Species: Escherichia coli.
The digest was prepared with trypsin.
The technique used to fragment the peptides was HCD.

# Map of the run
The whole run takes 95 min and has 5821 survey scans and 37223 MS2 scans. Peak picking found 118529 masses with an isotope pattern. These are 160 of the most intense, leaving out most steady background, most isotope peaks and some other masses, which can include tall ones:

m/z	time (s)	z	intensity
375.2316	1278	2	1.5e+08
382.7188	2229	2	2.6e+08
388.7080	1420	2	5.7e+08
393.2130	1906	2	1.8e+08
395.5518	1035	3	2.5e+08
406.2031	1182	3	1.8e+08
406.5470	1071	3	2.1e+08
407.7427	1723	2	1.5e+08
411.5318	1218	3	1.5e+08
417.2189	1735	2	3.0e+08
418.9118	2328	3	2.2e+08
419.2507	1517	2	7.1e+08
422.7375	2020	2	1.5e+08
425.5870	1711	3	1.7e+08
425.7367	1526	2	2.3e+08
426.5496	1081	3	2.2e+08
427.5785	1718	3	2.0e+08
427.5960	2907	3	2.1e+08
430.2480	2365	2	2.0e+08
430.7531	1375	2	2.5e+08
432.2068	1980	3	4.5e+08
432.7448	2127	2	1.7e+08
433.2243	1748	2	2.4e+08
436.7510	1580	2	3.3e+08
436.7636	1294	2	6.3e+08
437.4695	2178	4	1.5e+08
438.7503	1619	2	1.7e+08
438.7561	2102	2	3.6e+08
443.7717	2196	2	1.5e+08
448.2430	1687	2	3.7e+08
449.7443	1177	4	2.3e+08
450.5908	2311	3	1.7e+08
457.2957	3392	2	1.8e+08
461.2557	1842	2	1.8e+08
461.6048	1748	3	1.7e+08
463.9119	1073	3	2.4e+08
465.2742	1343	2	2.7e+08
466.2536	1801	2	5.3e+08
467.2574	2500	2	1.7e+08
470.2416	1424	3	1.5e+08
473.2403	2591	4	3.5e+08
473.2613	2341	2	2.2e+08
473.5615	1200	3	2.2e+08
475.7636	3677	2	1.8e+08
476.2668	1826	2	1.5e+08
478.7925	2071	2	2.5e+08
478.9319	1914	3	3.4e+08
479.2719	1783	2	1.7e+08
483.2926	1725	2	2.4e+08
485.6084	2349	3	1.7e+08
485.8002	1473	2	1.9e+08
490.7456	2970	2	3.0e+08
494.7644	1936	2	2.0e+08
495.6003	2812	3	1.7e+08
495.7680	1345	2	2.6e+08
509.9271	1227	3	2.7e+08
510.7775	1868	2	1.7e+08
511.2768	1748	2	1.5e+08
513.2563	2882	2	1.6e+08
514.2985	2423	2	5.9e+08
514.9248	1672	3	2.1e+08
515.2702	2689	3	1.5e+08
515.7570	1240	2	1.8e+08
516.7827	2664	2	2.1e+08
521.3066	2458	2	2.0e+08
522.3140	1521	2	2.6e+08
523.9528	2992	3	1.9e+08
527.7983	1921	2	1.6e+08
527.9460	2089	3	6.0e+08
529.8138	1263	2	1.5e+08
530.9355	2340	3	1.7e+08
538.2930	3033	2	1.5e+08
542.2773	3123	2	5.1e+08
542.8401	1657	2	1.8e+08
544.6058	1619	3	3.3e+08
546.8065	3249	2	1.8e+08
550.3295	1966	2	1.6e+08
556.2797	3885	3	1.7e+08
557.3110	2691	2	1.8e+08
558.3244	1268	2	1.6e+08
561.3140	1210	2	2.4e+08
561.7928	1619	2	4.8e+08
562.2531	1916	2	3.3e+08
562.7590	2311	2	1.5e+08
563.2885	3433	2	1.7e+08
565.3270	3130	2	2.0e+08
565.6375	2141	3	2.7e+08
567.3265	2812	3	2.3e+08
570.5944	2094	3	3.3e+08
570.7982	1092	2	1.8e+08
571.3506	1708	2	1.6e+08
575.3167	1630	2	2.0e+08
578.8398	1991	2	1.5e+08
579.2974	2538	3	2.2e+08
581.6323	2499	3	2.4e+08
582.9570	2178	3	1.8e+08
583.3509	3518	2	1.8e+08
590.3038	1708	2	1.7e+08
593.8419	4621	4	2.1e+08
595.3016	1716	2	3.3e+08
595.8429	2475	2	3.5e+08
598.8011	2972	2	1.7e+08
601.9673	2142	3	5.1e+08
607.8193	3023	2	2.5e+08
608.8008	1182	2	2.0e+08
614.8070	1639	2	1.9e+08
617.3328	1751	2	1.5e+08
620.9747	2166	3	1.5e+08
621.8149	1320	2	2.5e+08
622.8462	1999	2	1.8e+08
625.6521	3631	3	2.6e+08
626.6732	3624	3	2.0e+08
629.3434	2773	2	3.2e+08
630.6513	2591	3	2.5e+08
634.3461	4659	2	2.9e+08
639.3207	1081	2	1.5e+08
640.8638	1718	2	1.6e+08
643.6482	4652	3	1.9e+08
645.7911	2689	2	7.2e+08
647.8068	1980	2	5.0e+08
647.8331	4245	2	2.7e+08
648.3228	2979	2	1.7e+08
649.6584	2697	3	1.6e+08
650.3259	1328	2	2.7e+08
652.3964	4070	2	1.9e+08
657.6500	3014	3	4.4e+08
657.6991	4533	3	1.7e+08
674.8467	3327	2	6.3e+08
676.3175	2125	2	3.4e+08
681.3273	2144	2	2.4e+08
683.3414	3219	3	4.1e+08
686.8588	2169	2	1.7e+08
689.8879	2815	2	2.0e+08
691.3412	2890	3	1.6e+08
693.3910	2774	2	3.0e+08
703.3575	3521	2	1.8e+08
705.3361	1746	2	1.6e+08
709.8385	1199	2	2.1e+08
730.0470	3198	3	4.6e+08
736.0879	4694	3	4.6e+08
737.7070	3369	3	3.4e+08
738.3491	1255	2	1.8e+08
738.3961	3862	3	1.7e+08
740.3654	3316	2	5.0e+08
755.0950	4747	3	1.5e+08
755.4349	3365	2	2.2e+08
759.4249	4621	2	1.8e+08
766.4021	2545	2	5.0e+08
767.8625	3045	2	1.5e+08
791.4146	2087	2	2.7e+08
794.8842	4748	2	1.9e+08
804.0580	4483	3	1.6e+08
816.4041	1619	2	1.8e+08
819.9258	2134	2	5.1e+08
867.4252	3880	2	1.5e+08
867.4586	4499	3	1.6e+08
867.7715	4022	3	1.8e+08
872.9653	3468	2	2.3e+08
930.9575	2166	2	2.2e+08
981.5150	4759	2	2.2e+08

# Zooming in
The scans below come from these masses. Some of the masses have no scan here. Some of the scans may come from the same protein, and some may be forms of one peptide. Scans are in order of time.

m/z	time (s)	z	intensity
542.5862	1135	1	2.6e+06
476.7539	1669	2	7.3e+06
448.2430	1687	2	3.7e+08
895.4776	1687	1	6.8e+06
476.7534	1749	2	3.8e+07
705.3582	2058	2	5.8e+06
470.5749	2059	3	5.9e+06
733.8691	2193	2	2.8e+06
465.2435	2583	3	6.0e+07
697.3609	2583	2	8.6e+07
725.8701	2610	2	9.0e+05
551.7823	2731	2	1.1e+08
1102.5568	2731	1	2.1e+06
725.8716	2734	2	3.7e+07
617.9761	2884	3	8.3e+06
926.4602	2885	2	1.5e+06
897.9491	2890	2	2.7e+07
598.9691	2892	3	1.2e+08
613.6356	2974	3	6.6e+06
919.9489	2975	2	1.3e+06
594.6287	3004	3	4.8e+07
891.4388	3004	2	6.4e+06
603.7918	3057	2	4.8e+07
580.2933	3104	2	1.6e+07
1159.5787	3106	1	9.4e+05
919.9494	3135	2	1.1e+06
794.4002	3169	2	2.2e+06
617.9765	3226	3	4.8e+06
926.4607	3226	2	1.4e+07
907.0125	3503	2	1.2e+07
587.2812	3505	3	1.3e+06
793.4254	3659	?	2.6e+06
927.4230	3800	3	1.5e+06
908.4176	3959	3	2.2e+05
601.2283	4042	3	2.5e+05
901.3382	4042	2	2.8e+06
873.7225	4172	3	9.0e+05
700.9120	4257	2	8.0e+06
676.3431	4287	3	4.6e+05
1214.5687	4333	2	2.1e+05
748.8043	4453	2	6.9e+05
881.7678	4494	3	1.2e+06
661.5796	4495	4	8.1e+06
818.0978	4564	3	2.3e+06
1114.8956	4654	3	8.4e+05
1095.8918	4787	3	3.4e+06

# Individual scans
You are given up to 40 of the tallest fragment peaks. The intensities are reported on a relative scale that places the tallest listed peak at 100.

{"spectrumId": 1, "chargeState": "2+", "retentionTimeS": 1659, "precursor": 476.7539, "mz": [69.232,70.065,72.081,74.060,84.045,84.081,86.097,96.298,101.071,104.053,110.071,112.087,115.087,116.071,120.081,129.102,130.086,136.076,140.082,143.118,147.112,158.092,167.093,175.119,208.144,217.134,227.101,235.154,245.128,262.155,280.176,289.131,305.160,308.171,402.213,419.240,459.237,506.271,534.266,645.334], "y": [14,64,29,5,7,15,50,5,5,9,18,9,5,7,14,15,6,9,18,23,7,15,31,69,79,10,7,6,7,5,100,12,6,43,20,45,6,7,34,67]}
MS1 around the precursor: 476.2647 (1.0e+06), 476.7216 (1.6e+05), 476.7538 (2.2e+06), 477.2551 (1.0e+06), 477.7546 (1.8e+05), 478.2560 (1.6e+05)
Labelled peaks: -
Match: no peptide assigned

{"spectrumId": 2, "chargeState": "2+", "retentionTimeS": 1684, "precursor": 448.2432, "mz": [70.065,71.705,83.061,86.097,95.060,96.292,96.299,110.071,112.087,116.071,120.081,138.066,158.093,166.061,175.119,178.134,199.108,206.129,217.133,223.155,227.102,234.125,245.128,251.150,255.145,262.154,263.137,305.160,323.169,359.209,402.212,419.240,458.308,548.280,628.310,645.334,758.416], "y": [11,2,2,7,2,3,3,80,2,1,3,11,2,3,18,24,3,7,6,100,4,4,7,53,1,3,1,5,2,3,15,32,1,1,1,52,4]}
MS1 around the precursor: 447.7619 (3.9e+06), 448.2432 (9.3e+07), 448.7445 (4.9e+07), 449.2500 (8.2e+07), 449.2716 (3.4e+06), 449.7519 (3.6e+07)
Labelled peaks: 175.119 = y1, 419.240 = y3, 548.280 = y4, 645.334 = y5, 323.169 = y5²⁺, 758.416 = y6, 251.150 = b2, 158.093 = y1-NH3, 305.160 = y2-NH3, 402.212 = y3-NH3, 628.310 = y5-NH3, 223.155 = a2, 199.108 = int. PE-CO, 217.133 = int. PF-CO, 227.102 = int. PE, 245.128 = int. PF, 70.065 = imm(P), 86.097 = imm(L/I), 110.071 = imm(H), 112.087 = imm(R-NH3), 120.081 = imm(F)
Match: HLPEPFR - high
From: Tryptophanase (tnaA, Q8XB34)

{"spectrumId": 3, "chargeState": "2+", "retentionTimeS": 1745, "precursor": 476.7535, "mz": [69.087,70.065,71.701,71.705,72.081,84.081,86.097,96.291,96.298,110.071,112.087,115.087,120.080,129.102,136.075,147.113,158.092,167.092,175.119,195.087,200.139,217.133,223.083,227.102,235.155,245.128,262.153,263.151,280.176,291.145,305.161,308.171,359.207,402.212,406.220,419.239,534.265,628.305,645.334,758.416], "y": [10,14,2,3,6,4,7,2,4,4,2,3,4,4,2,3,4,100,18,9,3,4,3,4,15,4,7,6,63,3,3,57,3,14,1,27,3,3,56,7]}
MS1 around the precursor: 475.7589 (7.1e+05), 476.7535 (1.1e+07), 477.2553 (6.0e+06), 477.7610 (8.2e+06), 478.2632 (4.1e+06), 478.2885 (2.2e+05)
Labelled peaks: 175.119 = y1, 419.239 = y3, 645.334 = y5, 758.416 = y6, 308.171 = b2, 534.265 = b4, 158.092 = y1-NH3, 305.161 = y2-NH3, 402.212 = y3-NH3, 628.305 = y5-NH3, 167.092 = a1, 280.176 = a2, 217.133 = int. PF-CO, 227.102 = int. PE, 245.128 = int. PF, 70.065 = imm(P), 86.097 = imm(L/I), 110.071 = imm(H), 112.087 = imm(R-NH3), 120.080 = imm(F)
Match: H(cam)LPEPFR - low or (cam)-HLPEPFR - low
The fragments leave the site open.
From: Tryptophanase (tnaA, Q8XB34)

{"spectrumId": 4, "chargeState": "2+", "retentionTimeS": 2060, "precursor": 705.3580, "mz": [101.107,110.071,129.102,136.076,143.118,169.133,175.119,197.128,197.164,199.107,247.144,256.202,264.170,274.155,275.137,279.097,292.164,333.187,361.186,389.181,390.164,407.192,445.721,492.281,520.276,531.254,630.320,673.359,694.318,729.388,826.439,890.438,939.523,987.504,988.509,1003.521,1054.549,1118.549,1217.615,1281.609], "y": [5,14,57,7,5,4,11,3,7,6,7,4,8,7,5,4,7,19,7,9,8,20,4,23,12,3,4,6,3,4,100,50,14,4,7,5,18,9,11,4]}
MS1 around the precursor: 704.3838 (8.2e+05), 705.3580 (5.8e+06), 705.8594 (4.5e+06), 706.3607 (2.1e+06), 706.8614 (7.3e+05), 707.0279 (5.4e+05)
Labelled peaks: 175.119 = y1, 333.187 = y3, 694.318 = y6, 890.438 = y8, 445.721 = y8²⁺, 1003.521 = y9, 1118.549 = y10, 1281.609 = y11, 292.164 = b2, 407.192 = b3, 520.276 = b4, 531.254 = y5-CH4SO, 630.320 = y6-CH4SO, 729.388 = y7-CH4SO, 826.439 = y8-CH4SO, 939.523 = y9-CH4SO, 1054.549 = y10-CH4SO, 1217.615 = y11-CH4SO, 274.155 = b2-H2O, 275.137 = b2-NH3, 389.181 = b3-H2O, 390.164 = b3-NH3, 101.107 = a1, 264.170 = a2, 492.281 = a4, 673.359 = precursor-CH4SO²⁺, 136.076 = imm(Y)
Match: KYDIPVVM(ox)DSAR - high
From: Tryptophanase (tnaA, Q8XB34)

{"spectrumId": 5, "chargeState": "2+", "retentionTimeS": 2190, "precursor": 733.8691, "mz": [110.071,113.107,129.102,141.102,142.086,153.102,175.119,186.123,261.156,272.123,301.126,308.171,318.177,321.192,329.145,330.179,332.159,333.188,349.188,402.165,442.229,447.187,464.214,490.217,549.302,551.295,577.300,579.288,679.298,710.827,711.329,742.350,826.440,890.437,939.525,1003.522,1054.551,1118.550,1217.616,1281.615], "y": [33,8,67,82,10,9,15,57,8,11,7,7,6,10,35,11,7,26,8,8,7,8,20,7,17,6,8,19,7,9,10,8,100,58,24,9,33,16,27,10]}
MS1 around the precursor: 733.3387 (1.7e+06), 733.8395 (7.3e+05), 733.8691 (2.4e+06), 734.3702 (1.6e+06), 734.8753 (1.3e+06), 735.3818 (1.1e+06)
Relative to scan 4, this peptide measures about 57.02 Da heavier. The peaks in common include scan 4's y1, y3, y8, y9, y10 and y11. Moved by the same mass: scan 4's b2 to 349.188, b3 to 464.214, b4 to 577.300.
Labelled peaks: 175.119 = y1, 333.188 = y3, 890.437 = y8, 1003.522 = y9, 1118.550 = y10, 1281.615 = y11, 186.123 = b1, 349.188 = b2, 464.214 = b3, 577.300 = b4, 826.440 = y8-CH4SO, 939.525 = y9-CH4SO, 1054.551 = y10-CH4SO, 1217.616 = y11-CH4SO, 332.159 = b2-NH3, 447.187 = b3-NH3, 321.192 = a2, 549.302 = a4
Match: (cam)-KYDIPVVM(ox)DSAR - low or K(cam)YDIPVVM(ox)DSAR - very low
The fragments leave the site open.
From: Tryptophanase (tnaA, Q8XB34)

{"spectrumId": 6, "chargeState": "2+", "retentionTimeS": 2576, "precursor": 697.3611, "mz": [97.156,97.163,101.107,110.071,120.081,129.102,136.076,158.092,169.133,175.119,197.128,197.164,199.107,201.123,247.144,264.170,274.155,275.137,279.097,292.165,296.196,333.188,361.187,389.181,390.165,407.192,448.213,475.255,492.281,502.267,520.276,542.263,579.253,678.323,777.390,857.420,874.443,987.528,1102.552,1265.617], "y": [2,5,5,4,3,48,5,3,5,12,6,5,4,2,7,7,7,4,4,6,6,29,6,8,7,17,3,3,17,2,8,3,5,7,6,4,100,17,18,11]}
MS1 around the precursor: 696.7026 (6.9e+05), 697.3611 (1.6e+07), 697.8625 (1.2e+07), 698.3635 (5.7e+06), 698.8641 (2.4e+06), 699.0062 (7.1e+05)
Relative to scan 4, the neutral mass is about 15.99 Da lighter. Recurring here: scan 4's b2, b3, b4, y1 and y3. Moved by the same mass: scan 4's y6 to 678.323, y8 to 874.443, y9 to 987.528, y10 to 1102.552, y11 to 1265.617.
Labelled peaks: 175.119 = y1, 333.188 = y3, 448.213 = y4, 579.253 = y5, 678.323 = y6, 777.390 = y7, 874.443 = y8, 987.528 = y9, 1102.552 = y10, 1265.617 = y11, 292.165 = b2, 407.192 = b3, 520.276 = b4, 158.092 = y1-NH3, 857.420 = y8-NH3, 274.155 = b2-H2O, 275.137 = b2-NH3, 389.181 = b3-H2O, 390.165 = b3-NH3, 502.267 = b4-H2O, 101.107 = a1, 264.170 = a2, 492.281 = a4, 169.133 = int. PV-CO, 197.128 = int. PV, 279.097 = int. YD, 296.196 = int. PVV, 542.263 = int. PVVMD, 136.076 = imm(Y)
Match: KYDIPVVMDSAR - high
From: Tryptophanase (tnaA, Q8XB34)

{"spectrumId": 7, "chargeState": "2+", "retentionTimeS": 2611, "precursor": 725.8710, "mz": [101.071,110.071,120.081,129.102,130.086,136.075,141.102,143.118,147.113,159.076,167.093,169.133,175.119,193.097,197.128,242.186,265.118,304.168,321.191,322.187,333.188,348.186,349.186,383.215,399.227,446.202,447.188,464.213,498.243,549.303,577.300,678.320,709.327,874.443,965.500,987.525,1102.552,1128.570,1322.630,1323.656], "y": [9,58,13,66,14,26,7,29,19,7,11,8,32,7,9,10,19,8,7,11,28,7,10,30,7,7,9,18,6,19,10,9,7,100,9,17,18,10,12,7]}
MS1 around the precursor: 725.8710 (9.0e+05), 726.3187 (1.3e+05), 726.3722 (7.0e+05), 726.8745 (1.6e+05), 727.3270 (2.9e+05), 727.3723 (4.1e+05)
Labelled peaks: -
Match: not identified

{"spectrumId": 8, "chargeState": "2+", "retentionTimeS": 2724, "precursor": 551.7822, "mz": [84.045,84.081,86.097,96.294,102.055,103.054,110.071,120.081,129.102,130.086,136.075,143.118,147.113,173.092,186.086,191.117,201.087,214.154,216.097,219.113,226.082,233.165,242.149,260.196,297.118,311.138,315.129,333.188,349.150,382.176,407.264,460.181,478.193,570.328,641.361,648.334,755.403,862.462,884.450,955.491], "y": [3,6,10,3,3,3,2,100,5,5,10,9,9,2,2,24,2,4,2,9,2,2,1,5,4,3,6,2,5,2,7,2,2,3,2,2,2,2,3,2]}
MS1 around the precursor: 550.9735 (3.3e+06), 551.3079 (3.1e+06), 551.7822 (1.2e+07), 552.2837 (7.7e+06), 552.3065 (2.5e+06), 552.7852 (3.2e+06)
Labelled peaks: 147.113 = y1, 260.196 = y2, 407.264 = y3, 570.328 = y4, 641.361 = y5, 755.403 = y6, 884.450 = y7, 955.491 = y8, 219.113 = b2, 129.102 = y1-H2O, 130.086 = y1-NH3, 191.117 = a2, 173.092 = int. AE-CO, 186.086 = int. NA, 201.087 = int. AE, 297.118 = int. AEN-H2O, 311.138 = int. YF, 315.129 = int. AEN, 349.150 = int. NAY, 382.176 = int. AYF, 478.193 = int. ENAY, 84.045 = imm(E-H2O), 84.081 = imm(K-NH3), 86.097 = imm(L/I), 102.055 = imm(E), 120.081 = imm(F), 136.075 = imm(Y)
Match: FAENAYFIK - high
From: Tryptophanase (tnaA, Q8XB34)

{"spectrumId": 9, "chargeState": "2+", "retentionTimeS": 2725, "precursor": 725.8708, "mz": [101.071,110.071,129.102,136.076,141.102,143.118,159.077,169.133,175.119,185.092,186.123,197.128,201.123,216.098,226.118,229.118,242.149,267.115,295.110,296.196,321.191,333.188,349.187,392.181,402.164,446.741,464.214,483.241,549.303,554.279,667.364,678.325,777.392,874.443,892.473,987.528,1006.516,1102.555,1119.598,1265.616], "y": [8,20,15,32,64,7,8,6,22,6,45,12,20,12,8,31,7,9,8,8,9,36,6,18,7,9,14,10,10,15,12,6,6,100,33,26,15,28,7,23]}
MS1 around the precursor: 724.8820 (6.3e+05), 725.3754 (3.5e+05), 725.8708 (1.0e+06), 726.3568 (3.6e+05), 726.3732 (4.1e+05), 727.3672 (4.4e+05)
Relative to scan 6, this peptide measures about 57.02 Da heavier. Recurring here: that scan's y1, y3, y6, y7, y8, y9, y10 and y11. Moved by the same mass: scan 6's b2 to 349.187, b3 to 464.214.
Labelled peaks: 175.119 = y1, 333.188 = y3, 678.325 = y6, 777.392 = y7, 874.443 = y8, 987.528 = y9, 1102.555 = y10, 1265.616 = y11, 186.123 = b1, 349.187 = b2, 464.214 = b3, 321.191 = a2, 159.077 = int. SA, 169.133 = int. PV-CO, 197.128 = int. PV, 201.123 = int. DI-CO, 229.118 = int. DI, 296.196 = int. PVV, 392.181 = int. YDI, 136.076 = imm(Y)
Match: (cam)-KYDIPVVMDSAR - medium or K(cam)YDIPVVMDSAR - very low
The fragments leave the site open.
From: Tryptophanase (tnaA, Q8XB34)

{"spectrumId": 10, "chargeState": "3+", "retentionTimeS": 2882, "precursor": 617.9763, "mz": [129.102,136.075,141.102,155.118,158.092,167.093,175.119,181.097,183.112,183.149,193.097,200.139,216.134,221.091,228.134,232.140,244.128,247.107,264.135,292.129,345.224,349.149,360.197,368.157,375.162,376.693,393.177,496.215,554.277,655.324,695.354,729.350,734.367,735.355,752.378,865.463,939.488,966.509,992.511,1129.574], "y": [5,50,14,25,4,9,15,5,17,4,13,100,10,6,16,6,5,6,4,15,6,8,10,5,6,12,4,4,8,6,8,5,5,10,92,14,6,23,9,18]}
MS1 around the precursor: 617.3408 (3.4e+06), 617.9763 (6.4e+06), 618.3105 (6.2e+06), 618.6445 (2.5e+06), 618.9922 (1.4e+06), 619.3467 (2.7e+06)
Labelled peaks: 175.119 = y1, 232.140 = y2, 360.197 = y3, 554.277 = y4, 655.324 = y5, 752.378 = y6, 376.693 = y6²⁺, 865.463 = y7, 966.509 = y8, 1129.574 = y9, 228.134 = b2, 158.092 = y1-NH3, 734.367 = y6-H2O, 735.355 = y6-NH3, 200.139 = a2, 193.097 = int. GY-CO, 221.091 = int. GY, 264.135 = int. YQ-CO, 292.129 = int. YQ, 349.149 = int. GYQ, 368.157 = int. FGY, 393.177 = int. QYT, 496.215 = int. FGYQ, 136.075 = imm(Y)
Match: NIFGYQYTIPTH(cam)QGR - fairly high
From: Tryptophanase (tnaA, Q8XB34)

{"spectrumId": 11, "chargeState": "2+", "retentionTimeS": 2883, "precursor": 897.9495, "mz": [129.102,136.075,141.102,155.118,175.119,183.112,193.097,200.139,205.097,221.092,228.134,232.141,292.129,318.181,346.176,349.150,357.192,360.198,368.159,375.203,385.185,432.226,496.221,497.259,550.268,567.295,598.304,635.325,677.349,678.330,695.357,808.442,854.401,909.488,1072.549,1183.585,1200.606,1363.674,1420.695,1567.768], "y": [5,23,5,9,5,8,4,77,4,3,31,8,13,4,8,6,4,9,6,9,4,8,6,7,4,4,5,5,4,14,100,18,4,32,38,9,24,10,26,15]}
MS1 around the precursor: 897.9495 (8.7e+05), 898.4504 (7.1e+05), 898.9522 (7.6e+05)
Compared with scan 10, the neutral mass is about 57.02 Da lighter. The peaks in common include scan 10's b2, y1, y2 and y3. Moved by the same mass: scan 10's y4 to 497.259, y5 to 598.304, y6 to 695.357, y7 to 808.442, y8 to 909.488.
Labelled peaks: 175.119 = y1, 232.141 = y2, 360.198 = y3, 497.259 = y4, 598.304 = y5, 695.357 = y6, 808.442 = y7, 909.488 = y8, 1072.549 = y9, 1200.606 = y10, 1363.674 = y11, 1420.695 = y12, 1567.768 = y13, 228.134 = b2, 375.203 = b3, 432.226 = b4, 677.349 = y6-H2O, 678.330 = y6-NH3, 1183.585 = y10-NH3, 357.192 = b3-H2O, 200.139 = a2, 193.097 = int. GY-CO, 205.097 = int. FG, 221.092 = int. GY, 292.129 = int. YQ, 318.181 = int. IFG, 349.150 = int. GYQ, 368.159 = int. FGY, 496.221 = int. FGYQ, 136.075 = imm(Y)
Match: NIFGYQYTIPTHQGR - high
From: Tryptophanase (tnaA, Q8XB34)

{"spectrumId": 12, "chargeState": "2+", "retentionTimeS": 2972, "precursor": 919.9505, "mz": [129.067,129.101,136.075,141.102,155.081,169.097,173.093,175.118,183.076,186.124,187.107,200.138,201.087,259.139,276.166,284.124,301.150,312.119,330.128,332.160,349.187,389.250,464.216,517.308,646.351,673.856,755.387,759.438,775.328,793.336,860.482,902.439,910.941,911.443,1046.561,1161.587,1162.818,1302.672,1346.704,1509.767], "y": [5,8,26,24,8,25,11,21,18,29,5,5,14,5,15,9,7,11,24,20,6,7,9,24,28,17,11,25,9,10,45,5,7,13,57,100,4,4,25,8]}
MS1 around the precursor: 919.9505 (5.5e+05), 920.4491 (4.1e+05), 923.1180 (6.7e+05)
Labelled peaks: 175.118 = y1, 276.166 = y2, 389.250 = y3, 517.308 = y4, 646.351 = y5, 759.438 = y6, 860.482 = y7, 1046.561 = y8, 1161.587 = y9, 1346.704 = y10, 673.856 = y10²⁺, 1509.767 = y11, 755.387 = y11²⁺, 201.087 = b2, 330.128 = b3, 793.336 = b6, 259.139 = y2-NH3, 183.076 = b2-H2O, 312.119 = b3-H2O, 775.328 = b6-H2O, 173.093 = a2, 910.941 = precursor-H2O²⁺, 911.443 = precursor-NH3²⁺, 301.150 = int. K(cam)D, 349.187 = int. YK(cam), 464.216 = int. YK(cam)D, 136.075 = imm(Y)
Match: EAEYK(cam)DWTIEQITR - fairly high
From: Tryptophanase (tnaA, Q8XB34)

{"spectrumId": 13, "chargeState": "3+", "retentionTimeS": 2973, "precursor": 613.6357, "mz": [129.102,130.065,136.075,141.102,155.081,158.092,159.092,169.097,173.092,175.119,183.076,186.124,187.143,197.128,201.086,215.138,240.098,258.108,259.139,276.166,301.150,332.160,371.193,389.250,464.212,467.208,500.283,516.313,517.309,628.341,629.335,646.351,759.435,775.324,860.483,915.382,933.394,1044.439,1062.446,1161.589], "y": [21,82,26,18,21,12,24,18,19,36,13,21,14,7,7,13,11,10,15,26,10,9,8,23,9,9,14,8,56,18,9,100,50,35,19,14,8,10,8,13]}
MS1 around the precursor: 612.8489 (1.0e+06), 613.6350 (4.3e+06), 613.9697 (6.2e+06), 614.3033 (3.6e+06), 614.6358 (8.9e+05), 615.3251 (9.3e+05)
The same neutral mass as scan 12, in a different charge state and at about the same time. A modification may sit on another residue here, which would move the fragments between the two sites. Shared peaks include scan 12's y1, y2, y3, y4, y5, y6, y7 and y9.
Labelled peaks: 175.119 = y1, 276.166 = y2, 389.250 = y3, 517.309 = y4, 646.351 = y5, 759.435 = y6, 860.483 = y7, 1161.589 = y9, 258.108 = b2, 158.092 = y1-NH3, 259.139 = y2-NH3, 186.124 = y3-H2O²⁺, 500.283 = y4-NH3, 628.341 = y5-H2O, 240.098 = b2-H2O, 775.324 = b6-H2O, 1062.446 = b8-H2O, 173.092 = int. AE-CO, 183.076 = int. AE-H2O, 187.143 = int. TI-CO, 197.128 = int. TI-H2O, 201.086 = int. AE, 215.138 = int. TI, 371.193 = int. IEQ, 136.075 = imm(Y), 159.092 = imm(W)
Match: (cam)-EAEYKDWTIEQITR - medium
From: Tryptophanase (tnaA, Q8XB34), if the peptide is right

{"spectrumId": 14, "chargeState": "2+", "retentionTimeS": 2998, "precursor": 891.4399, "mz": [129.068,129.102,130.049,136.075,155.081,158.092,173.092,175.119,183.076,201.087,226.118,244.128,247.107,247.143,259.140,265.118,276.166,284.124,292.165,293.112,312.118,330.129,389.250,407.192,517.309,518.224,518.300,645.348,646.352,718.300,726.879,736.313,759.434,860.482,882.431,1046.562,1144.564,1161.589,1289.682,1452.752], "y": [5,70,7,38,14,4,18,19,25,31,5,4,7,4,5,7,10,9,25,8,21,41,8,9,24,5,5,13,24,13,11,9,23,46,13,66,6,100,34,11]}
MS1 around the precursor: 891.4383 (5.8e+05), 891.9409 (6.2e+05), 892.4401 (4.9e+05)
Against scan 12, this peptide measures about 57.02 Da lighter. The peaks in common include that scan's y2, y3, y4, y5, y6, y7, y8 and y9. Moved by the same mass, divided by the ion's charge: scan 12's b6 to 736.313, y10 to 1289.682, y10²⁺ to 645.348, y11 to 1452.752, y11²⁺ to 726.879.
Labelled peaks: 175.119 = y1, 276.166 = y2, 389.250 = y3, 517.309 = y4, 646.352 = y5, 759.434 = y6, 860.482 = y7, 1046.562 = y8, 1161.589 = y9, 1289.682 = y10, 645.348 = y10²⁺, 1452.752 = y11, 726.879 = y11²⁺, 201.087 = b2, 330.129 = b3, 736.313 = b6, 158.092 = y1-NH3, 259.140 = y2-NH3, 1144.564 = y9-NH3, 183.076 = b2-H2O, 312.118 = b3-H2O, 718.300 = b6-H2O, 173.092 = a2, 882.431 = precursor-H2O²⁺, 244.128 = int. KD, 265.118 = int. EY-CO, 292.165 = int. YK, 293.112 = int. EY, 407.192 = int. YKD, 136.075 = imm(Y)
Match: EAEYKDWTIEQITR - high
From: Tryptophanase (tnaA, Q8XB34)

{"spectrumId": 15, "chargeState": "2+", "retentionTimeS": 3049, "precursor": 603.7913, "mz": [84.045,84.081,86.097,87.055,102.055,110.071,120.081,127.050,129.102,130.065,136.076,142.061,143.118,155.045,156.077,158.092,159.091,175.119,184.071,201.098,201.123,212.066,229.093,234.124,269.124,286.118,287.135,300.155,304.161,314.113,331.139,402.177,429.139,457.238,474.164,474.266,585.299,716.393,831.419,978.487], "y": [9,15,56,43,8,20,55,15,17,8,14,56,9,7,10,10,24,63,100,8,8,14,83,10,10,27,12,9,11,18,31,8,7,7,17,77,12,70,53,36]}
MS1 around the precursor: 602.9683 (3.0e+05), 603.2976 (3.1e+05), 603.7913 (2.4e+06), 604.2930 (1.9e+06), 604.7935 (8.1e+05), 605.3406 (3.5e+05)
Labelled peaks: 175.119 = y1, 304.161 = y2, 474.266 = y4, 716.393 = y6, 831.419 = y7, 978.487 = y8, 229.093 = b2, 158.092 = y1-NH3, 287.135 = y2-NH3, 457.238 = y4-NH3, 585.299 = y5-H2O, 212.066 = b2-NH3, 474.164 = b4-NH3, 87.055 = a1, 201.098 = a2, 300.155 = int. LEG, 84.045 = imm(E-H2O), 86.097 = imm(L/I), 102.055 = imm(E), 120.081 = imm(F)
Match: (cam)-GNFDLEGLER - low
From: Tryptophanase (tnaA, Q8XB34), if the peptide is right

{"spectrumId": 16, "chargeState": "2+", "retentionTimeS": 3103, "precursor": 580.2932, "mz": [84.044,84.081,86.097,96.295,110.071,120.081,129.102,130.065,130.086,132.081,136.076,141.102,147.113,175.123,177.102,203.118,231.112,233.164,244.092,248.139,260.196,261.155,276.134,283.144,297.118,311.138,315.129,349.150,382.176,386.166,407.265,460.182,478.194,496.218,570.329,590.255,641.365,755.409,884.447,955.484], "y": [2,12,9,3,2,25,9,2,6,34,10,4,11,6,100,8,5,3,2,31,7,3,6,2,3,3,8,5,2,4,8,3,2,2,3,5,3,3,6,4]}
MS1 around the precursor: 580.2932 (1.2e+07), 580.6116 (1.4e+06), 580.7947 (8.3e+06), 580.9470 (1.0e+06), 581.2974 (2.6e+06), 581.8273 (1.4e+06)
Relative to scan 8, this peptide measures about 57.02 Da heavier. Recurring here: that scan's y1, y2, y3, y4, y5, y6, y7 and y8. Shifted by that mass: scan 8's b2 to 276.134.
Labelled peaks: 147.113 = y1, 260.196 = y2, 407.265 = y3, 570.329 = y4, 641.365 = y5, 755.409 = y6, 884.447 = y7, 955.484 = y8, 276.134 = b2, 590.255 = b5, 129.102 = y1-H2O, 130.086 = y1-NH3, 177.102 = a1, 248.139 = a2, 244.092 = int. EN, 283.144 = int. YF-CO, 297.118 = int. AEN-H2O, 311.138 = int. YF, 315.129 = int. AEN, 349.150 = int. NAY, 382.176 = int. AYF, 386.166 = int. AENA, 478.194 = int. ENAY, 496.218 = int. NAYF, 84.044 = imm(E-H2O), 84.081 = imm(K-NH3), 86.097 = imm(L/I), 120.081 = imm(F), 136.076 = imm(Y)
Match: (cam)-FAENAYFIK - fairly high
From: Tryptophanase (tnaA, Q8XB34)

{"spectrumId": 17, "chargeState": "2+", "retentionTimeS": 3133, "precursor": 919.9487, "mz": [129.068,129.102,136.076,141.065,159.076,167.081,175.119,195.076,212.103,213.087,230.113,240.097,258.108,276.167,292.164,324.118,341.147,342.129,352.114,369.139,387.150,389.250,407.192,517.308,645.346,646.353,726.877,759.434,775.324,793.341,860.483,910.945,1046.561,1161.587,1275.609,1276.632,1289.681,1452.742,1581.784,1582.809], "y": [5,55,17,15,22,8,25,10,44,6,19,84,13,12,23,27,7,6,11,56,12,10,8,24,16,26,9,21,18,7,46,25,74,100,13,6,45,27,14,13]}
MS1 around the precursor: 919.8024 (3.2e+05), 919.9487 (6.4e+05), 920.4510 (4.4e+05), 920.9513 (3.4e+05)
Labelled peaks: 175.119 = y1, 276.167 = y2, 389.250 = y3, 517.308 = y4, 646.353 = y5, 759.434 = y6, 860.483 = y7, 1046.561 = y8, 1161.587 = y9, 1289.681 = y10, 645.346 = y10²⁺, 1452.742 = y11, 726.877 = y11²⁺, 1581.784 = y12, 258.108 = b2, 387.150 = b3, 793.341 = b6, 240.097 = b2-H2O, 369.139 = b3-H2O, 775.324 = b6-H2O, 159.076 = a1, 230.113 = a2, 910.945 = precursor-H2O²⁺, 292.164 = int. YK, 407.192 = int. YKD, 136.076 = imm(Y)
Match: (cam)-EAEYKDWTIEQITR - low or E(cam)AEYKDWTIEQITR - very low
The fragments leave the site open.
From: Tryptophanase (tnaA, Q8XB34), if the peptide is right

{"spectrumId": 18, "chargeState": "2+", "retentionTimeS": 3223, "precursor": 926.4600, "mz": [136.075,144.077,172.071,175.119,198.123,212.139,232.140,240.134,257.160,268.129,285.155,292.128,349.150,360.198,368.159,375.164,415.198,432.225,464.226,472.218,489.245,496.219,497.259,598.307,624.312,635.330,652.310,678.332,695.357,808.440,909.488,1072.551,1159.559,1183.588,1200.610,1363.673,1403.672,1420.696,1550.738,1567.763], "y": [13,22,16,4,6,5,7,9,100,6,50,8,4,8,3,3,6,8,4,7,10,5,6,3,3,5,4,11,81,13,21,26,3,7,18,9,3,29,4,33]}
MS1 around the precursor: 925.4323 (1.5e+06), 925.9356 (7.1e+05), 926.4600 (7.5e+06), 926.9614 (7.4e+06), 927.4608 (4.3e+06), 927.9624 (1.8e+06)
Same neutral mass as scan 10, in a different charge state, but 6 min later. A modification may sit on another residue here, which would move the fragments between the two sites. Shared peaks include that scan's y1, y2 and y3.
Labelled peaks: 175.119 = y1, 232.140 = y2, 360.198 = y3, 497.259 = y4, 598.307 = y5, 695.357 = y6, 808.440 = y7, 909.488 = y8, 1072.551 = y9, 1200.610 = y10, 1363.673 = y11, 1420.696 = y12, 1567.763 = y13, 172.071 = b1, 285.155 = b2, 432.225 = b3, 489.245 = b4, 652.310 = b5, 678.332 = y6-NH3, 1183.588 = y10-NH3, 1403.672 = y12-NH3, 1550.738 = y13-NH3, 268.129 = b2-NH3, 415.198 = b3-NH3, 472.218 = b4-NH3, 144.077 = a1, 257.160 = a2, 624.312 = a5, 292.128 = int. YQ, 349.150 = int. GYQ, 368.159 = int. FGY, 464.226 = int. PTHQ, 496.219 = int. FGYQ, 136.075 = imm(Y)
Match: (cam)-NIFGYQYTIPTHQGR - fairly high
From: Tryptophanase (tnaA, Q8XB34)

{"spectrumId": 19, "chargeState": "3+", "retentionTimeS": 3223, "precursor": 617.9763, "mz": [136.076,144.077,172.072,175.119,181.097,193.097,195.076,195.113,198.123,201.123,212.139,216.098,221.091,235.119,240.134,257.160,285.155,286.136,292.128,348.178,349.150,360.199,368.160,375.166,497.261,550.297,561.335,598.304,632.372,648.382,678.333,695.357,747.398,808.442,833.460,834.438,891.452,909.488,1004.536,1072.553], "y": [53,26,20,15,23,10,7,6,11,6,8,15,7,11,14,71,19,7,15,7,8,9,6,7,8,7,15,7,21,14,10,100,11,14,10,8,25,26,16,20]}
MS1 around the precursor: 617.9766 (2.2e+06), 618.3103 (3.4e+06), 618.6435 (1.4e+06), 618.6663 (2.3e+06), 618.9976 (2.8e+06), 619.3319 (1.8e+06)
Same neutral mass as scan 18, in a different charge state and at about the same time. Shared peaks include that scan's y1, y3, y4, y5, y6, y7, y8 and y9.
Labelled peaks: 175.119 = y1, 360.199 = y3, 497.261 = y4, 598.304 = y5, 695.357 = y6, 348.178 = y6²⁺, 808.442 = y7, 909.488 = y8, 1072.553 = y9, 172.072 = b1, 285.155 = b2, 678.333 = y6-NH3, 144.077 = a1, 257.160 = a2, 193.097 = int. GY-CO, 221.091 = int. GY, 292.128 = int. YQ, 349.150 = int. GYQ, 368.160 = int. FGY, 136.076 = imm(Y)
Match: (cam)-NIFGYQYTIPTHQGR - fairly high
From: Tryptophanase (tnaA, Q8XB34)

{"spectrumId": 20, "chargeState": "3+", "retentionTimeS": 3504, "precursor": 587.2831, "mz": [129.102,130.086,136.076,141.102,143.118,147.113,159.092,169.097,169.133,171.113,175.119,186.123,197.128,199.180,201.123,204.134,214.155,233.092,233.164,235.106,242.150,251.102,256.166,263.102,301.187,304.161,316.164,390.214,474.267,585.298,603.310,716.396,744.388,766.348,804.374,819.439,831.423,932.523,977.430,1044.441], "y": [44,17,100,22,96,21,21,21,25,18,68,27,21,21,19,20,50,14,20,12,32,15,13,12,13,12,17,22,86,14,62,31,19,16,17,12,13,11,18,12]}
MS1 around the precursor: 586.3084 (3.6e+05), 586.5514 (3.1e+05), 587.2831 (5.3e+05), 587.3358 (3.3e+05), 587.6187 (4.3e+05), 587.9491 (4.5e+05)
Labelled peaks: 175.119 = y1, 304.161 = y2, 474.267 = y4, 603.310 = y5, 716.396 = y6, 831.423 = y7, 1044.441 = b8, 585.298 = y5-H2O, 136.076 = imm(Y)
Match: (cam)-YDFKGNFDLEGLER - very low
From: Tryptophanase (tnaA, Q8XB34), if the peptide is right

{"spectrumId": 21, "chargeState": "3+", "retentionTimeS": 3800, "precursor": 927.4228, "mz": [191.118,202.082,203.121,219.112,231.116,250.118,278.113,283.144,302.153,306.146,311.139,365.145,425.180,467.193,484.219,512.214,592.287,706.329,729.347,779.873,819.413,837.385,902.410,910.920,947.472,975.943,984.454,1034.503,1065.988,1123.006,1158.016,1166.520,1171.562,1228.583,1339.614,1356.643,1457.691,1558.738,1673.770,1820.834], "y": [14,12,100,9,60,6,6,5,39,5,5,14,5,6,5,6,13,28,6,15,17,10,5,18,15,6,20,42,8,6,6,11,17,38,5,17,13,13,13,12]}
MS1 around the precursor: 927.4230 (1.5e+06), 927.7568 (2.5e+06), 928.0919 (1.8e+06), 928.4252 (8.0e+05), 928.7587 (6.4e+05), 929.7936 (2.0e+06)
Labelled peaks: 592.287 = y5, 706.329 = y6, 819.413 = y7, 947.472 = y8, 1034.503 = y9, 1171.562 = y10, 1228.583 = y11, 1356.643 = y12, 1457.691 = y13, 729.347 = y13²⁺, 1558.738 = y14, 779.873 = y14²⁺, 1673.770 = y15, 837.385 = y15²⁺, 1820.834 = y16, 910.920 = y16²⁺, 984.454 = y17²⁺, 1065.988 = y18²⁺, 1123.006 = y19²⁺, 1166.520 = y20²⁺, 231.116 = b2, 302.153 = b3, 1339.614 = y12-NH3, 902.410 = y16-NH3²⁺, 975.943 = y17-NH3²⁺, 1158.016 = y20-NH3²⁺, 203.121 = a2, 191.118 = int. AF-CO, 202.082 = int. SN, 219.112 = int. AF, 250.118 = int. NY-CO, 278.113 = int. NY, 283.144 = int. YF-CO, 306.146 = int. AFS, 311.139 = int. YF, 365.145 = int. SNY, 425.180 = int. NYF, 512.214 = int. FSNY
Match: MVAFSNYFFDTTQGHSQINGC(cam)TVR - high
From: Tryptophanase (tnaA, Q8XB34)

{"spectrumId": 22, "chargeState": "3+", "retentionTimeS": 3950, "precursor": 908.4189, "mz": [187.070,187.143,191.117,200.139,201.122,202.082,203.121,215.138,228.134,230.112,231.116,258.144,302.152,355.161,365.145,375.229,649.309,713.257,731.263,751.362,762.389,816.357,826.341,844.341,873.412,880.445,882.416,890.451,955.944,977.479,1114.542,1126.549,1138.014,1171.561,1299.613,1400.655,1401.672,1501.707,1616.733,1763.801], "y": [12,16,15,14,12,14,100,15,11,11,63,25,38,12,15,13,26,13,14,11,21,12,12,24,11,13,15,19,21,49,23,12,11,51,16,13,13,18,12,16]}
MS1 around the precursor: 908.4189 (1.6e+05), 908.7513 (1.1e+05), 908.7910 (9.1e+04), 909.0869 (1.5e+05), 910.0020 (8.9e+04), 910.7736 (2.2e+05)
Compared with scan 21, the neutral mass is about 57.01 Da lighter. Shared peaks include scan 21's b2 and b3. Moved by the same mass: scan 21's y6 to 649.309, y7 to 762.389, y8 to 890.451, y9 to 977.479, y10 to 1114.542.
Labelled peaks: 375.229 = y3, 649.309 = y6, 762.389 = y7, 890.451 = y8, 977.479 = y9, 1114.542 = y10, 1171.561 = y11, 1299.613 = y12, 1400.655 = y13, 1501.707 = y14, 751.362 = y14²⁺, 1616.733 = y15, 1763.801 = y16, 882.416 = y16²⁺, 955.944 = y17²⁺, 1138.014 = y20²⁺, 231.116 = b2, 302.152 = b3, 873.412 = y8-NH3, 203.121 = a2, 200.139 = int. IN-CO, 201.122 = int. TV, 202.082 = int. SN, 228.134 = int. IN, 230.112 = int. TQ, 365.145 = int. SNY
Match: MVAFSNYFFDTTQGHSQINGCTVR - high
From: Tryptophanase (tnaA, Q8XB34)

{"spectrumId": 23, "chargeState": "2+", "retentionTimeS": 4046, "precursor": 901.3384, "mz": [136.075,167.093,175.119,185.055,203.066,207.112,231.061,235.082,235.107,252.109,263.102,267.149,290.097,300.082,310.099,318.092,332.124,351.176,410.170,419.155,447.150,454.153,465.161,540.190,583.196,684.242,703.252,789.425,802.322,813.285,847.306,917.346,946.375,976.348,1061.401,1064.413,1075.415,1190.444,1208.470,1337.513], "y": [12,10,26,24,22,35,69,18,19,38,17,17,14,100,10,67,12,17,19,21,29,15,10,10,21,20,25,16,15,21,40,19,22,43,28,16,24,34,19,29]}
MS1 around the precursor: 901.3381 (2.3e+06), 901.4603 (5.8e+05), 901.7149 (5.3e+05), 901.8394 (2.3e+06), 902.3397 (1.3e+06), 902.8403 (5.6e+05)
Labelled peaks: 175.119 = y1, 583.196 = y2, 813.285 = y4, 976.348 = y5, 1075.415 = y6, 1190.444 = y7, 1337.513 = y8, 231.061 = b2, 318.092 = b3, 465.161 = b4, 300.082 = b3-H2O, 447.150 = b4-H2O, 203.066 = a2, 290.097 = a3, 207.112 = int. SF-CO, 235.107 = int. SF, 263.102 = int. FD, 410.170 = int. FFD, 136.075 = imm(Y)
Match: DDSFFDVYTEC(gsh)R - fairly high
From: Tryptophanase (tnaA, Q8XB34)

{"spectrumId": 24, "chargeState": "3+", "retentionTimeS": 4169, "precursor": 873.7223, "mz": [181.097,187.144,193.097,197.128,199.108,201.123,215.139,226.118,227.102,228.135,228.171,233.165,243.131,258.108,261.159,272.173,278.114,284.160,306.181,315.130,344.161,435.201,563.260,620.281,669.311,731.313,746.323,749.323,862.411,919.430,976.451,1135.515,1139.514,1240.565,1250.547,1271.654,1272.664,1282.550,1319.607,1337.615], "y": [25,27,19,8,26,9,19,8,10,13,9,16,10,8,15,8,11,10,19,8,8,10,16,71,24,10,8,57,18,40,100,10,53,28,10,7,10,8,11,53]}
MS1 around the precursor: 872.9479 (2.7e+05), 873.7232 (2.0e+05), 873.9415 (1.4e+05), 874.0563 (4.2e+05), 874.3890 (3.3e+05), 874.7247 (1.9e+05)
Labelled peaks: 435.201 = y3, 563.260 = y5, 620.281 = y6, 749.323 = y7, 862.411 = y8, 919.430 = y9, 976.451 = y10, 1139.514 = y11, 1240.565 = y12, 1337.615 = y13, 669.311 = y13²⁺, 215.139 = b2, 1282.550 = b9, 731.313 = y7-H2O, 1319.607 = y13-H2O, 1250.547 = y21-H2O²⁺, 197.128 = b2-H2O, 187.144 = a2, 181.097 = int. PT-H2O, 199.108 = int. PT, 228.135 = int. VQ, 258.108 = int. QE, 278.114 = int. YGG, 315.130 = int. QEG
Match: TLC(gsh)VVQEGFPTYGGLEGGAMER - medium
From: Tryptophanase (tnaA, Q8XB34), if the peptide is right

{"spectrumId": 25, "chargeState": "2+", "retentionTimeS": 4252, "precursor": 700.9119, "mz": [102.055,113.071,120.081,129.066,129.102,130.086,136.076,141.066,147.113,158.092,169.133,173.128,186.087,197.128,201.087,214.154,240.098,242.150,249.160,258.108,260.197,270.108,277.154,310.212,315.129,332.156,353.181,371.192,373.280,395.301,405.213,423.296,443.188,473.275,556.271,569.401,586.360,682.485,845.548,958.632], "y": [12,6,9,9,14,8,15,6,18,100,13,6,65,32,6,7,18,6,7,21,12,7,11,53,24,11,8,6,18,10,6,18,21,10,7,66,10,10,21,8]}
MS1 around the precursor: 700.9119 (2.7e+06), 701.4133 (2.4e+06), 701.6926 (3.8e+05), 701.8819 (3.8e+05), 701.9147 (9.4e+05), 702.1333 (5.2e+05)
Labelled peaks: 147.113 = y1, 260.197 = y2, 373.280 = y3, 569.401 = y5, 682.485 = y6, 845.548 = y7, 958.632 = y8, 186.087 = b2, 315.129 = b3, 443.188 = b4, 556.271 = b5, 129.102 = y1-H2O, 130.086 = y1-NH3, 158.092 = a2, 169.133 = int. PV-CO, 197.128 = int. PV, 201.087 = int. AE, 214.154 = int. QI-CO, 240.098 = int. EQ-H2O, 242.150 = int. QI, 249.160 = int. IY-CO, 258.108 = int. EQ, 277.154 = int. IY, 310.212 = int. IPV, 353.181 = int. EQI-H2O, 371.192 = int. EQI, 405.213 = int. QIY, 423.296 = int. IPVL, 473.275 = int. YIPV, 102.055 = imm(E), 136.076 = imm(Y)
Match: (cam)-GAEQIYIPVLIK - medium
From: Tryptophanase (tnaA, Q8XB34), if the peptide is right

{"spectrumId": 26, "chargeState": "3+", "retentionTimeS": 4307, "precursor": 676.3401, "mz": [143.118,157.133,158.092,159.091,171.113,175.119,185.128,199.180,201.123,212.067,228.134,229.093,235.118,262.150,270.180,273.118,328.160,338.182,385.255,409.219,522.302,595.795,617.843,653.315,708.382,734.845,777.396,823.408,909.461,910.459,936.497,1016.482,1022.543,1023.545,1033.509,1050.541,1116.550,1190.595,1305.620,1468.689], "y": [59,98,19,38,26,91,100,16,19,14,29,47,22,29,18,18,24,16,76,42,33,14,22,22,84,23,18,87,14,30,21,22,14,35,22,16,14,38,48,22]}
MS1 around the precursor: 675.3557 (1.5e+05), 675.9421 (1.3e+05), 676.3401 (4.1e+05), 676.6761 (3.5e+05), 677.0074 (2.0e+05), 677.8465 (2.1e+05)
Labelled peaks: 175.119 = y1, 338.182 = y2, 409.219 = y3, 522.302 = y4, 708.382 = y5, 823.408 = y6, 936.497 = y7, 1050.541 = y8, 171.113 = b1, 158.092 = y1-NH3, 1033.509 = y8-NH3, 143.118 = a1, 228.134 = int. AVG, 270.180 = int. VGL, 159.091 = imm(W)
Match: (cam)-LAVGLYDGMNLDWLAYR - very low or LAVGLYD(cam)GMNLDWLAYR - very low or LAVGLYDGM(cam)NLDWLAYR - very low
The fragments leave the site open.
From: Tryptophanase (tnaA, Q8XB34), if the peptide is right

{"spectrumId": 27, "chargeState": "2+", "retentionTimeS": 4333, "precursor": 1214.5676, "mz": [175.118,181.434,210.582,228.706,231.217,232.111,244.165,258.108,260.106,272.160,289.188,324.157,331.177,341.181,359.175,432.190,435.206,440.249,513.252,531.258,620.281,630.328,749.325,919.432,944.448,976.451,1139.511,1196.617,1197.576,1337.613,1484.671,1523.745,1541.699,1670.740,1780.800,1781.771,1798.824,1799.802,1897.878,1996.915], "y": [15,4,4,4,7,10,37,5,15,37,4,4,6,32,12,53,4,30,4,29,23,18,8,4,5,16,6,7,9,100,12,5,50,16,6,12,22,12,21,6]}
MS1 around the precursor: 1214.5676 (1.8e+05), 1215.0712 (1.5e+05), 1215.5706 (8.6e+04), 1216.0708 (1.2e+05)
Labelled peaks: 175.118 = y1, 435.206 = y3, 620.281 = y6, 749.325 = y7, 919.432 = y9, 976.451 = y10, 1139.511 = y11, 1337.613 = y13, 1484.671 = y14, 1541.699 = y15, 1670.740 = y16, 1798.824 = y17, 1897.878 = y18, 272.160 = b2, 432.190 = b3, 531.258 = b4, 630.328 = b5, 944.448 = b8, 1780.800 = y17-H2O, 1781.771 = y17-NH3, 513.252 = b4-H2O, 244.165 = a2, 232.111 = int. C(cam)V-CO, 258.108 = int. QE, 260.106 = int. C(cam)V, 359.175 = int. C(cam)VV
Match: (cam)-TLC(cam)VVQEGFPTYGGLEGGAMER - medium
From: Tryptophanase (tnaA, Q8XB34), if the peptide is right

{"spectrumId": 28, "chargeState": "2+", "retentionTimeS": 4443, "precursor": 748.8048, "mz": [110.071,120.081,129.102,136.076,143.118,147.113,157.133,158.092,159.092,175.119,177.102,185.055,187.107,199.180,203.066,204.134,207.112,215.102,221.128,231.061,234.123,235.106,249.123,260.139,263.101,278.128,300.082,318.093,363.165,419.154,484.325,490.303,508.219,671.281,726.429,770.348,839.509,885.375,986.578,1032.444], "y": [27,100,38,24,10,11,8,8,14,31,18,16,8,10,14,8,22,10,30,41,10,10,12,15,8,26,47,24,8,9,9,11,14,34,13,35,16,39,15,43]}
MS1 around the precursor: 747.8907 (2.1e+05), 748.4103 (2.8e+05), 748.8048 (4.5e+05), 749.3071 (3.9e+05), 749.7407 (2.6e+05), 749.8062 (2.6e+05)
Against scan 23, the neutral mass is about 305.07 Da lighter. Recurring here: that scan's b2, b3 and y1. Moved by the same mass: that scan's y2 to 278.128, y4 to 508.219, y5 to 671.281, y6 to 770.348, y7 to 885.375.
Labelled peaks: 175.119 = y1, 278.128 = y2, 508.219 = y4, 671.281 = y5, 770.348 = y6, 885.375 = y7, 1032.444 = y8, 231.061 = b2, 318.093 = b3, 158.092 = y1-NH3, 300.082 = b3-H2O, 203.066 = a2, 187.107 = int. DV-CO, 207.112 = int. SF-CO, 215.102 = int. DV, 235.106 = int. SF, 263.101 = int. FD, 120.081 = imm(F), 136.076 = imm(Y)
Match: DDSFFDVYTECR - high
From: Tryptophanase (tnaA, Q8XB34)

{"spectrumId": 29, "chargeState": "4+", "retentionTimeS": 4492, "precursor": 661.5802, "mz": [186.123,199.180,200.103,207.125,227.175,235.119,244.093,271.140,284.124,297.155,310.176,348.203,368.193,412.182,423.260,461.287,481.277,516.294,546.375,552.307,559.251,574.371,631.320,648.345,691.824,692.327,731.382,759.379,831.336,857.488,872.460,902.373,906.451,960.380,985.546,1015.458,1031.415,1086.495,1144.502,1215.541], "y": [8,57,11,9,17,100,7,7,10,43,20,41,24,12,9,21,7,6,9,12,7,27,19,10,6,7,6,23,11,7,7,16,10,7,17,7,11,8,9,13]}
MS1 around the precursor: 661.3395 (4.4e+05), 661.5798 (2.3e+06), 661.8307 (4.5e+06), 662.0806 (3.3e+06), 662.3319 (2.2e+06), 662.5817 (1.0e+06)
Labelled peaks: 310.176 = y2, 423.260 = y3, 552.307 = y4, 960.380 = y5, 1031.415 = y6, 1144.502 = y7, 1215.541 = y8, 227.175 = b2, 461.287 = b4, 574.371 = b5, 857.488 = b8, 985.546 = b9, 199.180 = a2, 546.375 = a5, 271.140 = int. AQA, 284.124 = int. PAD, 297.155 = int. PAQ, 348.203 = int. LPH, 368.193 = int. PAQA, 412.182 = int. PADQ, 481.277 = int. PAQAL, 516.294 = int. PHIPA, 559.251 = int. PADQF, 631.320 = int. PHIPAD
Match: LLPHIPADQFPAQALAC(gsh)ELYK - fairly high
From: Tryptophanase (tnaA, Q8XB34)

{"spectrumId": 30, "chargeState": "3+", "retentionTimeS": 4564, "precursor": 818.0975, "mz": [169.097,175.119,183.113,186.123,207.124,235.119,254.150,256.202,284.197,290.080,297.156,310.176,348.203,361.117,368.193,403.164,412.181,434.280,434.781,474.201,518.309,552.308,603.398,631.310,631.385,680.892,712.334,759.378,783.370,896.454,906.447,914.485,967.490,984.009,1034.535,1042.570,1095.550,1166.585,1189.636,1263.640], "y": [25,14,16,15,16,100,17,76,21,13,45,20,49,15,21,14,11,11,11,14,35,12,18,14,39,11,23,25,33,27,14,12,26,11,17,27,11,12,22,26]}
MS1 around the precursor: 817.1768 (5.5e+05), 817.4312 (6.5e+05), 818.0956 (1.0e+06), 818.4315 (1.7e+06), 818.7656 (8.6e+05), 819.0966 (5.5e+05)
Labelled peaks: 310.176 = y2, 552.308 = y4, 712.334 = y5, 783.370 = y6, 896.454 = y7, 967.490 = y8, 1095.550 = y9, 1166.585 = y10, 1263.640 = y11, 284.197 = b2, 518.309 = b4, 1042.570 = b9, 1189.636 = b10, 256.202 = a2, 169.097 = int. PA, 207.124 = int. PH-CO, 235.119 = int. PH, 290.080 = int. C(cam)E, 297.156 = int. PAQ, 348.203 = int. LPH, 361.117 = int. AC(cam)E, 368.193 = int. PAQA, 403.164 = int. C(cam)EL, 412.181 = int. PADQ, 474.201 = int. LAC(cam)E
Match: (cam)-LLPHIPADQFPAQALAC(cam)ELYK - medium
From: Tryptophanase (tnaA, Q8XB34), if the peptide is right

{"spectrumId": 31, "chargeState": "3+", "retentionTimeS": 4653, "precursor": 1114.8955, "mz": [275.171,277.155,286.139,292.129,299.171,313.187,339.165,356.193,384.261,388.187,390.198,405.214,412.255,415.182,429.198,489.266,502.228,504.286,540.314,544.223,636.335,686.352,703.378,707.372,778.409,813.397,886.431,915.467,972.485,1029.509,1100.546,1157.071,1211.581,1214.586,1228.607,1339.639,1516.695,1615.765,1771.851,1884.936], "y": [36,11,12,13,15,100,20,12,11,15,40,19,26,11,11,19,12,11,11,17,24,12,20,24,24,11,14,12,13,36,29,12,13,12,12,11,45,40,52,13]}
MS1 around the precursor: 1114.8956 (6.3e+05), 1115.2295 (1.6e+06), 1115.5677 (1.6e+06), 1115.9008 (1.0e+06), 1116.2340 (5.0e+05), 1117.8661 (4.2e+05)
Labelled peaks: 275.171 = y3, 390.198 = y4, 489.266 = y5, 636.335 = y6, 707.372 = y7, 778.409 = y8, 915.467 = y9, 972.485 = y10, 1029.509 = y11, 1100.546 = y12, 1228.607 = y13, 1516.695 = y15, 1615.765 = y16, 1771.851 = y18, 886.431 = y18²⁺, 1884.936 = y19, 1157.071 = y23²⁺, 1214.586 = y24²⁺, 313.187 = b3, 412.255 = b4, 540.314 = b5, 703.378 = b6, 1211.581 = y13-NH3, 1339.639 = y14-NH3, 686.352 = b6-NH3, 384.261 = a4, 277.155 = int. YL, 286.139 = int. DGL, 292.129 = int. QY, 299.171 = int. AQV, 356.193 = int. QVQ, 405.214 = int. QYL, 415.182 = int. DGLE, 429.198 = int. GLEE
Match: IAQVQYLVDGLEEIGVVC(cam)QQAGGHAAFVDAGK - high
From: Tryptophanase (tnaA, Q8XB34)

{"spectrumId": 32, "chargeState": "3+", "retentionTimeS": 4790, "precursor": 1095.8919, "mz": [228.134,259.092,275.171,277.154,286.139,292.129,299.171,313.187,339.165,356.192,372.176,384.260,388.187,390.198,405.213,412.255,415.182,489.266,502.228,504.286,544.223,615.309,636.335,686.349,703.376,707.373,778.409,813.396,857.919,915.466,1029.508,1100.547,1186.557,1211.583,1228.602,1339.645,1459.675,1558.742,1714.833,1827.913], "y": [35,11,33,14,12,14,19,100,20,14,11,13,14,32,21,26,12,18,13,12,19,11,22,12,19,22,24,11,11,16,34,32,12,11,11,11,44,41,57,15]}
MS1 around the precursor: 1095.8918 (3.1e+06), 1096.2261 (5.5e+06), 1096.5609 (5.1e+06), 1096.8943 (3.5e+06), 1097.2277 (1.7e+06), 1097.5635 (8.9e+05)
Compared with scan 31, the neutral mass is about 57.01 Da lighter. Recurring here: scan 31's y5, y6, y7, y8, y9, y11, y12 and y13. Shifted by that mass, divided by the ion's charge: that scan's y15 to 1459.675, y16 to 1558.742, y18 to 1714.833, y18²⁺ to 857.919, y19 to 1827.913.
Labelled peaks: 275.171 = y3, 390.198 = y4, 489.266 = y5, 636.335 = y6, 707.373 = y7, 778.409 = y8, 915.466 = y9, 1029.508 = y11, 1100.547 = y12, 1228.602 = y13, 1459.675 = y15, 1558.742 = y16, 1714.833 = y18, 857.919 = y18²⁺, 1827.913 = y19, 313.187 = b3, 412.255 = b4, 703.376 = b6, 1211.583 = y13-NH3, 1339.645 = y14-NH3, 686.349 = b6-NH3, 384.260 = a4, 228.134 = int. QV, 259.092 = int. EE, 277.154 = int. YL, 286.139 = int. DGL, 292.129 = int. QY, 299.171 = int. AQV, 356.192 = int. QVQ, 372.176 = int. LEE, 405.213 = int. QYL, 415.182 = int. DGLE
Match: IAQVQYLVDGLEEIGVVCQQAGGHAAFVDAGK - high
From: Tryptophanase (tnaA, Q8XB34)

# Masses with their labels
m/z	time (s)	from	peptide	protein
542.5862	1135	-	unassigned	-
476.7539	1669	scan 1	unassigned	-
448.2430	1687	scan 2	HLPEPFR	tnaA
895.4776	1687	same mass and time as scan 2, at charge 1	HLPEPFR	tnaA
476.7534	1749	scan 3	H(cam)LPEPFR (site uncertain)	tnaA
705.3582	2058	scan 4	KYDIPVVM(ox)DSAR	tnaA
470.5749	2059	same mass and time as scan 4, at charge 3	KYDIPVVM(ox)DSAR	tnaA
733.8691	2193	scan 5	(cam)-KYDIPVVM(ox)DSAR (site uncertain)	tnaA
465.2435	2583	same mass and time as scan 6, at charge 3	KYDIPVVMDSAR	tnaA
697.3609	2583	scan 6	KYDIPVVMDSAR	tnaA
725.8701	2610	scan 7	unassigned	-
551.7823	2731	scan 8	FAENAYFIK	tnaA
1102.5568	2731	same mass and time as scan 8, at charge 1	FAENAYFIK	tnaA
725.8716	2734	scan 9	(cam)-KYDIPVVMDSAR (site uncertain)	tnaA
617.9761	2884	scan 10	NIFGYQYTIPTH(cam)QGR	tnaA
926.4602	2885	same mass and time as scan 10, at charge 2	NIFGYQYTIPTH(cam)QGR	tnaA
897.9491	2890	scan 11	NIFGYQYTIPTHQGR	tnaA
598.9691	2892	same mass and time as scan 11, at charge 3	NIFGYQYTIPTHQGR	tnaA
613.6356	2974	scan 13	(cam)-EAEYKDWTIEQITR (uncertain)	tnaA, if the peptide is right
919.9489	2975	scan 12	EAEYK(cam)DWTIEQITR	tnaA
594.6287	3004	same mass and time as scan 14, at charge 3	EAEYKDWTIEQITR	tnaA
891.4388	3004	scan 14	EAEYKDWTIEQITR	tnaA
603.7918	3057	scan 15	(cam)-GNFDLEGLER (uncertain)	tnaA, if the peptide is right
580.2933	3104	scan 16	(cam)-FAENAYFIK	tnaA
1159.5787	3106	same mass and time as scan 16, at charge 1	(cam)-FAENAYFIK	tnaA
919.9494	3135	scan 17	(cam)-EAEYKDWTIEQITR (only a guess)	tnaA, if the peptide is right
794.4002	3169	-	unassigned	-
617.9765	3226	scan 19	(cam)-NIFGYQYTIPTHQGR	tnaA
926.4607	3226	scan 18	(cam)-NIFGYQYTIPTHQGR	tnaA
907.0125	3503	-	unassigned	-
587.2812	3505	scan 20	(cam)-YDFKGNFDLEGLER (only a guess)	tnaA, if the peptide is right
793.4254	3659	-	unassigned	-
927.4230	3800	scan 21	MVAFSNYFFDTTQGHSQINGC(cam)TVR	tnaA
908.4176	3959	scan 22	MVAFSNYFFDTTQGHSQINGCTVR	tnaA
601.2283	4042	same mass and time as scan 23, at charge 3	DDSFFDVYTEC(gsh)R	tnaA
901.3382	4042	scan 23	DDSFFDVYTEC(gsh)R	tnaA
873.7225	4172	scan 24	TLC(gsh)VVQEGFPTYGGLEGGAMER (uncertain)	tnaA, if the peptide is right
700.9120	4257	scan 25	(cam)-GAEQIYIPVLIK (uncertain)	tnaA, if the peptide is right
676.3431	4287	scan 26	(cam)-LAVGLYDGMNLDWLAYR (only a guess)	tnaA, if the peptide is right
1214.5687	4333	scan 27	(cam)-TLC(cam)VVQEGFPTYGGLEGGAMER (uncertain)	tnaA, if the peptide is right
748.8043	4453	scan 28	DDSFFDVYTECR	tnaA
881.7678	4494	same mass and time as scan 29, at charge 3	LLPHIPADQFPAQALAC(gsh)ELYK	tnaA
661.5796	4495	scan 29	LLPHIPADQFPAQALAC(gsh)ELYK	tnaA
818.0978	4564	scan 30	(cam)-LLPHIPADQFPAQALAC(cam)ELYK (uncertain)	tnaA, if the peptide is right
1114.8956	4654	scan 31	IAQVQYLVDGLEEIGVVC(cam)QQAGGHAAFVDAGK	tnaA
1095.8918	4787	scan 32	IAQVQYLVDGLEEIGVVCQQAGGHAAFVDAGK	tnaA

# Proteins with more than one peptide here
- Scans 2, 3, 4, 5, 6, 8, 9, 10, 11, 12, 14, 16, 18, 19, 21, 22, 23, 28, 29, 31 and 32: 9 peptides of Tryptophanase (tnaA, Q8XB34). These scans cover residues 6-12, 89-103, 128-151, 219-239, 242-255, 284-295 and 335-387 of its 471 residues. Scans 13, 15, 17, 20, 24, 25, 26, 27 and 30 may belong here too.